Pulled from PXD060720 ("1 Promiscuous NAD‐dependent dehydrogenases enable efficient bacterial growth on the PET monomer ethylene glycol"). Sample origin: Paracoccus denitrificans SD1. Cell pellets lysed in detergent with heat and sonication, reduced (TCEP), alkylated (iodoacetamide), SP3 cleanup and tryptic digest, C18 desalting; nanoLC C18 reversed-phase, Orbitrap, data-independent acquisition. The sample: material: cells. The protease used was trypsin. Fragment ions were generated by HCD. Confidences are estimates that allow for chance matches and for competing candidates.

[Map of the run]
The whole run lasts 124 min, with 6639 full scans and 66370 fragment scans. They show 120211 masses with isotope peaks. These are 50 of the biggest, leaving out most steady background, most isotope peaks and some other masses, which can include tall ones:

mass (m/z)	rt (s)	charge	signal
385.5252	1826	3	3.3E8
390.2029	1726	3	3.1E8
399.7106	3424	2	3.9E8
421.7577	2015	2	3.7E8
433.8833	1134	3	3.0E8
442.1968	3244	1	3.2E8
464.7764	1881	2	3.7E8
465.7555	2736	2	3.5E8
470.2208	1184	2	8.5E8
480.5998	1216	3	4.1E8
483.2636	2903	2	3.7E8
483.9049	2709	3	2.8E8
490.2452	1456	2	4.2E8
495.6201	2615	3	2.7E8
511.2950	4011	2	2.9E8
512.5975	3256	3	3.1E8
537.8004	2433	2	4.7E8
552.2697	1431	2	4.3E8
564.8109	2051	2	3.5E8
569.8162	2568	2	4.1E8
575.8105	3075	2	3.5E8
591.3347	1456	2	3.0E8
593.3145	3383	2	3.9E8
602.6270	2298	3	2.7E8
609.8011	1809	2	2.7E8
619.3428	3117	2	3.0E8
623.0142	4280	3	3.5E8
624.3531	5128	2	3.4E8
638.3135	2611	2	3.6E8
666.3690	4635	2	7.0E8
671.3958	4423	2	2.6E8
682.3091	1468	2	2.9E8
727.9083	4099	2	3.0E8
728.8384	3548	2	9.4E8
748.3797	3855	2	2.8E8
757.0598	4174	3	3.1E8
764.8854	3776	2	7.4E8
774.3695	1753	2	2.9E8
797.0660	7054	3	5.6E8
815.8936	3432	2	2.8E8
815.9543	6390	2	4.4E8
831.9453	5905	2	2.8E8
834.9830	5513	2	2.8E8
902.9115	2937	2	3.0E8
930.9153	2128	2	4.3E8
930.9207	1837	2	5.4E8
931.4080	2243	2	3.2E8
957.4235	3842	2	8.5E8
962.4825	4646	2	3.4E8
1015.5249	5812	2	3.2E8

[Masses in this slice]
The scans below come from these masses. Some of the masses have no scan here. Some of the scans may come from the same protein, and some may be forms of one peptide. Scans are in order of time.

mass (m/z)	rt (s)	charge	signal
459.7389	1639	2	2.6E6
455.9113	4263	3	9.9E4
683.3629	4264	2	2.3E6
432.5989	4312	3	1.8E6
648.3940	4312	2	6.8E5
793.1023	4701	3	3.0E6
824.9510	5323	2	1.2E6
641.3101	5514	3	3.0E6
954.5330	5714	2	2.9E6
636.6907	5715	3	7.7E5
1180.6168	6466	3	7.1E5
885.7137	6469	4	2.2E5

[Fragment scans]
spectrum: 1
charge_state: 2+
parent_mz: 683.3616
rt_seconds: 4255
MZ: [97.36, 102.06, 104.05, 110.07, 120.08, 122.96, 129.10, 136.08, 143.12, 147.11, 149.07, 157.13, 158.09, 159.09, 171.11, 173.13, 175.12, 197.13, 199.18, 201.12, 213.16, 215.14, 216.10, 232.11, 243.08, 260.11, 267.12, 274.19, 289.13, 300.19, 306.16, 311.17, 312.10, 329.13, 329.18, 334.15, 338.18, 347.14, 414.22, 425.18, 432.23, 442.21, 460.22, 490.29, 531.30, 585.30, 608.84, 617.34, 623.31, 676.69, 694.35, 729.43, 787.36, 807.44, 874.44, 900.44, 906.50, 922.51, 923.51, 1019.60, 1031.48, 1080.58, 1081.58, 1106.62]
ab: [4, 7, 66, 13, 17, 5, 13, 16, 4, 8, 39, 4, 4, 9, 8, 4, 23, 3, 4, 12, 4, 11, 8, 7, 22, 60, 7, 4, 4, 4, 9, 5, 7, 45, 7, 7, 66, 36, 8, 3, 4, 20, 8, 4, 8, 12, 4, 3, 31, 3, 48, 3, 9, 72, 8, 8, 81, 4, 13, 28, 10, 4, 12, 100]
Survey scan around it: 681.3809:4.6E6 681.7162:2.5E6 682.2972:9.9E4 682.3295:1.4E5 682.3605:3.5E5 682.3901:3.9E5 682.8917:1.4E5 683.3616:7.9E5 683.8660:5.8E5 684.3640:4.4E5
Assignment: MQSIVIAGLDYR (99%)
Protein: Carbon-nitrogen hydrolase family protein (Pden_0448, A1AZ68)
Explained peaks: y10 = 1106.62 | y8 = 906.50 | y7 = 807.44 | y2 = 338.18 | Imm-M = 104.05 | b2 = 260.11 | y6 = 694.35 | b3-H2O = 329.13 | b3 = 347.14 | y5 = 623.31 | y9 = 1019.60 | y1 = 175.12 | b2-NH3 = 243.08 | b4-H2O = 442.21 | Imm-Y = 136.08 | internal SI = 201.12 | internal GL = 171.11 | internal QS = 216.10 | b4 = 460.22 | internal QSI = 329.18 | a2 = 232.11 | internal QSI-H2O = 311.17 | y11-H2O(2+) = 608.84 | internal GL-CO = 143.12 | internal IV = 213.16 | y1-NH3 = 158.09 | internal SI-CO = 173.13 | internal SIV = 300.19 | a4 = 432.23
Likely interfering peptide: WFMLSDSPPER [z=2] - b2 = 334.15 | y5 = 585.30 | y7 = 787.36 | y8 = 900.44 | y9 = 1031.48

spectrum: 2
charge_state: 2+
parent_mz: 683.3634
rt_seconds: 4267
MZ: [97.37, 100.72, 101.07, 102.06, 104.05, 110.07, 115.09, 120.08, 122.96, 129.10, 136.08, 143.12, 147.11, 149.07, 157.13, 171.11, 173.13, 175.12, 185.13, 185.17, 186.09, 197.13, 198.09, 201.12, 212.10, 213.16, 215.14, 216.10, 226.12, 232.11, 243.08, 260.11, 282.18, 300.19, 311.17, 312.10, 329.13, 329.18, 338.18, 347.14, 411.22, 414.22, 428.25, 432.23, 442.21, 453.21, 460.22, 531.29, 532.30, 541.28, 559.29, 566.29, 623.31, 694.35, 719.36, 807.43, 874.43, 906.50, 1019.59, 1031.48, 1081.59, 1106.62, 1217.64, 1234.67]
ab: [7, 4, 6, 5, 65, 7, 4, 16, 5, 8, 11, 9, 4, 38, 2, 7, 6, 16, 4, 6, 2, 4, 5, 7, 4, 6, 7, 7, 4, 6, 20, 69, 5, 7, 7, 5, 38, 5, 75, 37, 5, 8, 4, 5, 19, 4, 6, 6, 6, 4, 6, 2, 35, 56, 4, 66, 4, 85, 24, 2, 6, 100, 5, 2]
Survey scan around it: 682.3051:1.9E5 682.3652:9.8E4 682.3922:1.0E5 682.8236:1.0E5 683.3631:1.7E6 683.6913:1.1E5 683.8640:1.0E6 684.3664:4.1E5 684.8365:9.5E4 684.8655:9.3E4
Same precursor as scan 1 and at about the same time. Shared peaks include scan 1's y1, y2, y5, y6, y7, y8, y9 and y10.
Assignment: MQSIVIAGLDYR (99%)
Protein: Carbon-nitrogen hydrolase family protein (Pden_0448, A1AZ68)
Explained peaks: y10 = 1106.62 | y8 = 906.50 | y2 = 338.18 | b2 = 260.11 | y7 = 807.43 | Imm-M = 104.05 | y6 = 694.35 | b3-H2O = 329.13 | b3 = 347.14 | y5 = 623.31 | y9 = 1019.59 | b2-NH3 = 243.08 | b4-H2O = 442.21 | y1 = 175.12 | Imm-Y = 136.08 | internal GL-CO = 143.12 | internal SIV = 300.19 | internal GL = 171.11 | internal SI = 201.12 | internal QS = 216.10 | internal QSI-H2O = 311.17 | internal IV = 213.16 | internal IV-CO = 185.17 | Imm-Q = 101.07 | internal SI-CO = 173.13 | a2 = 232.11 | b5 = 559.29 | b4 = 460.22 | internal QS-H2O = 198.09 | a4 = 432.23 | internal SIV-H2O = 282.18 | internal QSI = 329.18 | internal QSIV = 428.25 | y3 = 453.21 | b5-H2O = 541.28 | internal IA = 185.13 | y11 = 1234.67 | y4 = 566.29 | internal IA-CO = 157.13

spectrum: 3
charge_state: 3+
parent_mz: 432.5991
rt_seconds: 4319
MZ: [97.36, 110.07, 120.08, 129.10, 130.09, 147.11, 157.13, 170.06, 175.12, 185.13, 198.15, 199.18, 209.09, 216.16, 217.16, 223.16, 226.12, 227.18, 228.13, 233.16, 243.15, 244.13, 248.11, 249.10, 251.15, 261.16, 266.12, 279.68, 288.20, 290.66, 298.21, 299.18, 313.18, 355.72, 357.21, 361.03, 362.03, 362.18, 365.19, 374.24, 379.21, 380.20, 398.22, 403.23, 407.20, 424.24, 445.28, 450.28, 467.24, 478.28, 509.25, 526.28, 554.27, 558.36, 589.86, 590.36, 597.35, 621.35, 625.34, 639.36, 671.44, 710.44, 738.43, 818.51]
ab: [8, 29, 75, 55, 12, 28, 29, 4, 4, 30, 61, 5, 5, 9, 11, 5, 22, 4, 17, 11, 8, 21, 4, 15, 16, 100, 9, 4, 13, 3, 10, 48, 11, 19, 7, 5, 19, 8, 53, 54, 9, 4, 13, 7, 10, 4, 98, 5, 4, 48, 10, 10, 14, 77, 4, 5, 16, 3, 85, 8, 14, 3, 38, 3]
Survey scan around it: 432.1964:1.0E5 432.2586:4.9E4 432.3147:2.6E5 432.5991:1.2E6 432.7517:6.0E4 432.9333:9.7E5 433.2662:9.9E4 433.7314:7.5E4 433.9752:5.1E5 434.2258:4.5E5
Assignment: VQHLFILALNK (99%)
Protein: Carbon-nitrogen hydrolase family protein (Pden_0448, A1AZ68)
Explained peaks: y2 = 261.16 | y4 = 445.28 | b5 = 625.34 | y5 = 558.36 | Imm-F = 120.08 | y1-H2O = 129.10 | y3 = 374.24 | b3 = 365.19 | b4 = 478.28 | b6 = 738.43 | internal LA = 185.13 | internal LA-CO = 157.13 | Imm-H = 110.07 | y1 = 147.11 | y2-NH3 = 244.13 | b2 = 228.13 | a5 = 597.35 | internal HL = 251.15 | y6 = 671.44 | internal HLF = 398.22 | y1-NH3 = 130.09 | b5(2+) = 313.18 | internal QHLF = 526.28 | internal ILA = 298.21 | internal QH = 266.12 | internal QHL = 379.21 | y2-H2O = 243.15 | y3-NH3 = 357.21 | internal HL-CO = 223.16 | internal IL-CO = 199.18 | a4 = 450.28 | internal IL = 227.18 | y5(2+) = 279.68 | a6 = 710.44 | y7 = 818.51

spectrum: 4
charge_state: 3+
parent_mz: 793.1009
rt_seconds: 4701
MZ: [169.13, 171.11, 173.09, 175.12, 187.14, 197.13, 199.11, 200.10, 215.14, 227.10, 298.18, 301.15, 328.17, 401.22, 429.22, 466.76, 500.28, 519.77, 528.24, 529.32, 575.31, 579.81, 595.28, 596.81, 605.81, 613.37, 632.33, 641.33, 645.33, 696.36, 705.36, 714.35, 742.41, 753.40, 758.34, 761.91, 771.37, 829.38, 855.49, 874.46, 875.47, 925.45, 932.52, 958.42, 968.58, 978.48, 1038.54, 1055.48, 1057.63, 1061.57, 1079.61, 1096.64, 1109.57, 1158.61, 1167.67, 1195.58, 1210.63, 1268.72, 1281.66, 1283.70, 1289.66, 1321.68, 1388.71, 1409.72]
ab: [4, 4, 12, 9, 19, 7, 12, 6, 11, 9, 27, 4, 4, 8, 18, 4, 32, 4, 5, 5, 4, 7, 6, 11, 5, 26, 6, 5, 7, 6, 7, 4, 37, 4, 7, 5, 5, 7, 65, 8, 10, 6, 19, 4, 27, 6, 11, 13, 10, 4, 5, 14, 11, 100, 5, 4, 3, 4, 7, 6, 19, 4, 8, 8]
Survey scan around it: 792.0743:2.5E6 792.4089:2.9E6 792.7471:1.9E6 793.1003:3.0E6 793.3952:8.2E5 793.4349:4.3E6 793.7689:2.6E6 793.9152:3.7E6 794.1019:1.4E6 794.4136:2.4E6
Assignment: TIYQHAGPGLATAQIIELPVER (99%)
Protein: Carbon-nitrogen hydrolase family protein (Pden_0448, A1AZ68)
Explained peaks: y7 = 855.49 | y6 = 742.41 | y4 = 500.28 | y8 = 968.58 | y5 = 613.37 | a2 = 187.14 | y9 = 1096.64 | internal AT = 173.09 | b11 = 1109.57 | b2 = 215.14 | b12-H2O(2+) = 596.81 | b10 = 1038.54 | y1 = 175.12 | b17-NH3(2+) = 874.46 | b14 = 1409.72 | b2-H2O = 197.13 | b14(2+) = 705.36 | b13 = 1281.66 | b13-H2O(2+) = 632.33 | internal AQ = 200.10 | b9 = 925.45 | b12(2+) = 605.81 | b7 = 771.37 | b15(2+) = 761.91 | y10 = 1167.67 | b13(2+) = 641.33 | y9-NH3 = 1079.61 | internal GL = 171.11 | internal TAQ = 301.15 | b6 = 714.35 | y11 = 1268.72 | b15-NH3(2+) = 753.40 | b10(2+) = 519.77 | b12 = 1210.63
Likely interfering peptide: TPVMPEPIFITGER [z=2] - b2 = 199.11 | b3 = 298.18 | b4 = 429.22 | y5 = 575.31 | y8 = 932.52 | y9 = 1061.57 | y10 = 1158.61 | y11 = 1289.66

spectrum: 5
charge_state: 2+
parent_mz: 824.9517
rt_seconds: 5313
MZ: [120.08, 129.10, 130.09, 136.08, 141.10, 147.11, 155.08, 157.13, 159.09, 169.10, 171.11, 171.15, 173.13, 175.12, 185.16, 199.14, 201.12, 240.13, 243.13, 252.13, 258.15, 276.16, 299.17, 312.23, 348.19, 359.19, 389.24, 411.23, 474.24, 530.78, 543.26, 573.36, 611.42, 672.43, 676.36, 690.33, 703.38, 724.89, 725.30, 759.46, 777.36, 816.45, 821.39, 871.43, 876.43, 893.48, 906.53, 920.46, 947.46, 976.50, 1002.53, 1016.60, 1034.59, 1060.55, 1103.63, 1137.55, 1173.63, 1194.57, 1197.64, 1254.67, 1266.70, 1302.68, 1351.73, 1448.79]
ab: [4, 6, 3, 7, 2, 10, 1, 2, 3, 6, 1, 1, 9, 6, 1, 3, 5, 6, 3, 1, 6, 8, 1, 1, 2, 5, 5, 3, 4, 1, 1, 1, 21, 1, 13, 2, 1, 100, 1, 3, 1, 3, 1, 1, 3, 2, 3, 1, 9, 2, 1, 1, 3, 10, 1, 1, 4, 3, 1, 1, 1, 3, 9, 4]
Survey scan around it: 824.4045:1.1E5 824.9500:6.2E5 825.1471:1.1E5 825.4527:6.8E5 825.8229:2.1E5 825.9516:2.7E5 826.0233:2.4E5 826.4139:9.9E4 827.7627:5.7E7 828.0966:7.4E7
Assignment: SLPPGYQFSVALLEK (99%)
Protein: Carbon-nitrogen hydrolase family protein (Pden_0448, A1AZ68)
Explained peaks: y13(2+) = 724.89 | y12(2+) = 676.36 | y1 = 147.11 | a2 = 173.13 | y12 = 1351.73 | y2 = 276.16 | Imm-Y = 136.08 | y2-H2O = 258.15 | y1-H2O = 129.10 | b2 = 201.12 | y3 = 389.24 | Imm-F = 120.08 | y13 = 1448.79 | y1-NH3 = 130.09 | y8 = 906.53 | internal LE = 243.13 | y7 = 759.46 | y9 = 1034.59 | internal PPGYQF = 690.33 | y11 = 1254.67 | y6 = 672.43 | internal PG = 155.08 | internal PPGYQ = 543.26 | internal PPG = 252.13 | y5 = 573.36 | internal VA = 171.11

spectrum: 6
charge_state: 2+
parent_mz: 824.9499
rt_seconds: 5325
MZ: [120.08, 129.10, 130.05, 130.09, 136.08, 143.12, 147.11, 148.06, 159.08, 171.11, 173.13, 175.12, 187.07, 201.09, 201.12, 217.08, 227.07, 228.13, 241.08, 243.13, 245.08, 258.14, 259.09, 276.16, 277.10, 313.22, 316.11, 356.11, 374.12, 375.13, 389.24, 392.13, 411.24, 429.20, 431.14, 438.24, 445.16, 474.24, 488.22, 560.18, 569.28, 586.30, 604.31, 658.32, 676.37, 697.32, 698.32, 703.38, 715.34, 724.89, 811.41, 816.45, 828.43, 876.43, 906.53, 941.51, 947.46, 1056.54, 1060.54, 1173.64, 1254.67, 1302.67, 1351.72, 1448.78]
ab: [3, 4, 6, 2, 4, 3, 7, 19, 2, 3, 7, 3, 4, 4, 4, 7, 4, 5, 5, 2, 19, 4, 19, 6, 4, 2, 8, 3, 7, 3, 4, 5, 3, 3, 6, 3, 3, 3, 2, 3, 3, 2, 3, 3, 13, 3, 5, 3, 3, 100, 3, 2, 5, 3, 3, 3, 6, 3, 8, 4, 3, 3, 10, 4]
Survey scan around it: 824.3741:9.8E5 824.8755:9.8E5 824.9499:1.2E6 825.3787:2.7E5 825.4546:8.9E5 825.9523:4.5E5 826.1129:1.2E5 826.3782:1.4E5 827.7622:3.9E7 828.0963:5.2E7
The same precursor as scan 5 and at about the same time. Shared peaks include scan 5's y2, y3, y8, y11, y12, y12(2+), y13 and y13(2+).
Assignment: SLPPGYQFSVALLEK (99%)
Protein: Carbon-nitrogen hydrolase family protein (Pden_0448, A1AZ68)
Explained peaks: y13(2+) = 724.89 | y12(2+) = 676.37 | y12 = 1351.72 | a2 = 173.13 | y1 = 147.11 | y2 = 276.16 | y3 = 389.24 | y1-H2O = 129.10 | Imm-Y = 136.08 | b2 = 201.12 | y13 = 1448.78 | y2-H2O = 258.14 | Imm-F = 120.08 | y11 = 1254.67 | y8 = 906.53 | y1-NH3 = 130.09 | internal LE = 243.13
Likely interfering peptide: GLGLNMELLDAEDEE [z=2] - y1 = 148.06 | b2 = 171.11 | b3 = 228.13 | y3 = 392.13 | b6 = 586.30 | b7 = 715.34 | b8 = 828.43 | b9 = 941.51 | b10 = 1056.54

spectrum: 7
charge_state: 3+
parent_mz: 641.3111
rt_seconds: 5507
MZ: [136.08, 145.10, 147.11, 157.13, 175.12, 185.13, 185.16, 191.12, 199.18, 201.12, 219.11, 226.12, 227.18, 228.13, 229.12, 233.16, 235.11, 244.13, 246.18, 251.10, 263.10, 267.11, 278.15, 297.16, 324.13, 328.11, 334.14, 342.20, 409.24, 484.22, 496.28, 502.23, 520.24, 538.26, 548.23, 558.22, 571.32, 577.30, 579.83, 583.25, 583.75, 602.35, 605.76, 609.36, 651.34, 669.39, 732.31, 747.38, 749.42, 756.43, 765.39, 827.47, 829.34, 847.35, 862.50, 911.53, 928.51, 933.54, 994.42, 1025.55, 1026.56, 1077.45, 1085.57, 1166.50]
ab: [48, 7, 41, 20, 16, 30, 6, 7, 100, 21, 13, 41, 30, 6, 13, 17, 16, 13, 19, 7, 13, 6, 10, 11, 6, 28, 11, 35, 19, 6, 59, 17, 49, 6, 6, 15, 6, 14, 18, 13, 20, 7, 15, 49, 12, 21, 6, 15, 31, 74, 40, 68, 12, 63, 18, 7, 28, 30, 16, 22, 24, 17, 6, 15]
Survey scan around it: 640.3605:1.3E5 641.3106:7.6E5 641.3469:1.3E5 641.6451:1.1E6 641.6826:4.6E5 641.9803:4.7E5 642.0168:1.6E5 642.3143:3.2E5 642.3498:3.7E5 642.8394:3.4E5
Assignment: none found
Some peaks fit a peptide that may have been co-isolated: KDFEPNDFTAFISYVK [z=3] - y1 = 147.11 | b2 = 244.13 | y2 = 246.18 | y3 = 409.24 | y4 = 496.28 | b4 = 520.24 | y5 = 609.36 | y6 = 756.43 | y7 = 827.47 | y8 = 928.51

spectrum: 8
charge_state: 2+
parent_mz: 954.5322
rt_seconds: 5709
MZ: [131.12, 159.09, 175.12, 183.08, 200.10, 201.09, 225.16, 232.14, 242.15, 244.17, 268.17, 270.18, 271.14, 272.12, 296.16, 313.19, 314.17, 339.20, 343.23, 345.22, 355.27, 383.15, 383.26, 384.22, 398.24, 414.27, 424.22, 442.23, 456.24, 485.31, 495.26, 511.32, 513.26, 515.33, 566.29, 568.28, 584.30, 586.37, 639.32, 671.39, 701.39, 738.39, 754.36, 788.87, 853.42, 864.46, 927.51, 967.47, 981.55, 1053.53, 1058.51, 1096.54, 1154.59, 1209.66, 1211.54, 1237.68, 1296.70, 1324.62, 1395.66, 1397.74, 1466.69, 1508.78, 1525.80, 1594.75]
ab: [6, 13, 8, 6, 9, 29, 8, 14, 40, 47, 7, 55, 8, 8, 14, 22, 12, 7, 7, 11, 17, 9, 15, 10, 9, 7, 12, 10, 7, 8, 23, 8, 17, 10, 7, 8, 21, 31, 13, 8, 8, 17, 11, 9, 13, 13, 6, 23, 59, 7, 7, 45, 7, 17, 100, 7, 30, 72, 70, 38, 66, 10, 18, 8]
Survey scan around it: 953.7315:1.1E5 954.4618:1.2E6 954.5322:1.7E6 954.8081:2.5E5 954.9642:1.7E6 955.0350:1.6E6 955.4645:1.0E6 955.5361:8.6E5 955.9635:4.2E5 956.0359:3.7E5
Assignment: VGIIQTSLDPAAAWAAVPK (99%)
Protein: Carbon-nitrogen hydrolase family protein (Pden_0448, A1AZ68)
Explained peaks: y10 = 981.55 | b3 = 270.18 | y2 = 244.17 | internal AAV = 242.15 | y14 = 1397.74 | y13 = 1296.70 | y15 = 1525.80 | y12 = 1209.66 | a4 = 355.27 | b4 = 383.26 | Imm-W = 159.09 | y15-NH3 = 1508.78 | b5 = 511.32 | internal PAAAWA = 568.28 | y6 = 671.39 | internal AVP = 268.17 | b13 = 1237.68 | y4 = 414.27 | internal AAVP = 339.20 | y3 = 343.23 | b9 = 927.51

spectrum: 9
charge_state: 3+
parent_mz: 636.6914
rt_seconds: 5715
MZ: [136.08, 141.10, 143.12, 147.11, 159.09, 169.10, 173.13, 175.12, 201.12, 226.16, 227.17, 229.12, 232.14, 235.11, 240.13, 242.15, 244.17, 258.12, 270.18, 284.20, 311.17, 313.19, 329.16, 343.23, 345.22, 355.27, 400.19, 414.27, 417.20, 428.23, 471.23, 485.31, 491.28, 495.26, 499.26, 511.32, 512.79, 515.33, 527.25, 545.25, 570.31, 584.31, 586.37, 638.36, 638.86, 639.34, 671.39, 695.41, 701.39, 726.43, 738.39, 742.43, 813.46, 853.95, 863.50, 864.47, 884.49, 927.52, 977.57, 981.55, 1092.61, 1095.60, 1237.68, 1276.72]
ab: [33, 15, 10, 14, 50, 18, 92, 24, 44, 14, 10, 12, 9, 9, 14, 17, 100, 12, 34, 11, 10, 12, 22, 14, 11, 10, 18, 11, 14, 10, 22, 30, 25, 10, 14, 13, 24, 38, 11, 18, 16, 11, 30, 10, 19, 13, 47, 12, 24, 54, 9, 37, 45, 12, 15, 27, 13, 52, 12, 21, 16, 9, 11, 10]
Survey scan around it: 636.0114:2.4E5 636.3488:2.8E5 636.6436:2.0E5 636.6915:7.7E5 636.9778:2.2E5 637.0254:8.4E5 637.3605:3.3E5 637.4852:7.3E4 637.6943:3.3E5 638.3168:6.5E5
The same neutral mass as scan 8, at another charge and at about the same time. Shared peaks include that scan's b5, b9, b13, y2, y3, y4, y6 and y10.
Assignment: VGIIQTSLDPAAAWAAVPK (99%)
Protein: Carbon-nitrogen hydrolase family protein (Pden_0448, A1AZ68)
Explained peaks: y2 = 244.17 | b9 = 927.52 | Imm-W = 159.09 | y6 = 671.39 | y8 = 813.46 | y7 = 742.43 | b3 = 270.18 | y5 = 485.31 | y10(2+) = 491.28 | internal AAW = 329.16 | y10 = 981.55 | internal AAV = 242.15 | y1 = 147.11 | y3 = 343.23 | internal PAA = 240.13 | y2-H2O = 226.16 | internal TSLD = 417.20 | b5 = 511.32 | y9 = 884.49 | y4 = 414.27 | b13 = 1237.68 | internal GII = 284.20 | internal PAAA = 311.17 | internal WAAV = 428.23 | b11 = 1095.60

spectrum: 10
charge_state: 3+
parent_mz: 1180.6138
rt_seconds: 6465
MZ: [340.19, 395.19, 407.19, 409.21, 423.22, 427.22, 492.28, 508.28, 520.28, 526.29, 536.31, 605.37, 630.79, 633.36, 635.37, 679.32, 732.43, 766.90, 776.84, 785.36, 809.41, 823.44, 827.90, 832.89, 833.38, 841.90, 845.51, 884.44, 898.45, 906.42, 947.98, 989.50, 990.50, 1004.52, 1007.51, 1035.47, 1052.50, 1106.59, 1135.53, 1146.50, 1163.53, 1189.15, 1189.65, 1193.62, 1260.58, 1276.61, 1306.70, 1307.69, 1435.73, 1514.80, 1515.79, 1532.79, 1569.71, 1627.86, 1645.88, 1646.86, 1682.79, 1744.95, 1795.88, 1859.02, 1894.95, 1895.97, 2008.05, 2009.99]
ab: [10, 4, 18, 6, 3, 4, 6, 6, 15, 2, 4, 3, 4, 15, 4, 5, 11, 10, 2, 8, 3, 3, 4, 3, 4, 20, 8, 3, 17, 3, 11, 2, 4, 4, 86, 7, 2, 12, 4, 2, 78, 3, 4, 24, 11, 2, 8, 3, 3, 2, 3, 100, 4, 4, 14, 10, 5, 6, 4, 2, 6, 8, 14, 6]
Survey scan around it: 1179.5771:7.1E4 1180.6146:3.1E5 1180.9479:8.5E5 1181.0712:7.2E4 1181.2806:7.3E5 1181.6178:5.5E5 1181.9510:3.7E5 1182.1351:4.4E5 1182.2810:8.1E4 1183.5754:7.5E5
Assignment: GFFAAFHQEQPPPDIIVLPELSVPTGYEATLR (99%)
Protein: Carbon-nitrogen hydrolase family protein (Pden_0448, A1AZ68)
Explained peaks: y14 = 1532.79 | y9 = 1007.51 | b10 = 1163.53 | y11 = 1193.62 | b15(2+) = 841.90 | internal PPPD = 407.19 | b16(2+) = 898.45 | internal PPPDII = 633.36 | internal PPPDI = 520.28 | b18 = 2008.05 | y15 = 1645.88 | y10 = 1106.59 | b11 = 1260.58 | b17(2+) = 947.98 | y14(2+) = 766.90 | internal LPE = 340.19 | b14(2+) = 785.36 | y12 = 1306.70 | b17 iso1 = 1895.97 | b9 = 1035.47 | b17 = 1894.95 | y16 = 1744.95 | b12(2+) = 679.32 | b15 = 1682.79 | b15-NH3(2+) = 833.38 | b16 = 1795.88 | y22(2+) iso1 = 1189.65 | b14 = 1569.71 | internal PELS = 427.22 | b11(2+) = 630.79 | b18(2+) = 1004.52 | internal PPDIIV = 635.37 | internal PPDII = 536.31 | y15-H2O = 1627.86 | a10 = 1135.53 | b8 = 906.42 | b15-H2O(2+) = 832.89 | y15(2+) = 823.44 | internal PPDI = 423.22 | y13 = 1435.73 | y7 = 809.41 | y22(2+) = 1189.15 | y14-H2O = 1514.80 | b14-NH3(2+) = 776.84 | y9-H2O = 989.50 | internal PELSV = 526.29 | b10-NH3 = 1146.50

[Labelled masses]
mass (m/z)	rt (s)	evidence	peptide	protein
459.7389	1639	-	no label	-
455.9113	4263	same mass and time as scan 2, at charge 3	MQSIVIAGLDYR	Carbon-nitrogen hydrolase family protein (A1AZ68)
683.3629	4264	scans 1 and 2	MQSIVIAGLDYR	Carbon-nitrogen hydrolase family protein (A1AZ68)
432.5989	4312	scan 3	VQHLFILALNK	Carbon-nitrogen hydrolase family protein (A1AZ68)
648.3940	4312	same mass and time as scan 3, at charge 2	VQHLFILALNK	Carbon-nitrogen hydrolase family protein (A1AZ68)
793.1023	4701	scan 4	TIYQHAGPGLATAQIIELPVER	Carbon-nitrogen hydrolase family protein (A1AZ68)
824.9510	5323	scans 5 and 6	SLPPGYQFSVALLEK	Carbon-nitrogen hydrolase family protein (A1AZ68)
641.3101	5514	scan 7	no label	-
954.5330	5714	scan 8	VGIIQTSLDPAAAWAAVPK	Carbon-nitrogen hydrolase family protein (A1AZ68)
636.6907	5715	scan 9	VGIIQTSLDPAAAWAAVPK	Carbon-nitrogen hydrolase family protein (A1AZ68)
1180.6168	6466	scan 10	GFFAAFHQEQPPPDIIVLPELSVPTGYEATLR	Carbon-nitrogen hydrolase family protein (A1AZ68)
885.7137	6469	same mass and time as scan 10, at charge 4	GFFAAFHQEQPPPDIIVLPELSVPTGYEATLR	Carbon-nitrogen hydrolase family protein (A1AZ68)

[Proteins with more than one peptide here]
- Scans 1, 2, 3, 4, 5, 6, 8, 9 and 10: 6 peptides of Carbon-nitrogen hydrolase family protein (Pden_0448, A1AZ68). These scans cover residues 15-33, 48-79, 85-96, 188-198, 242-263 and 283-297 of its 302 residues.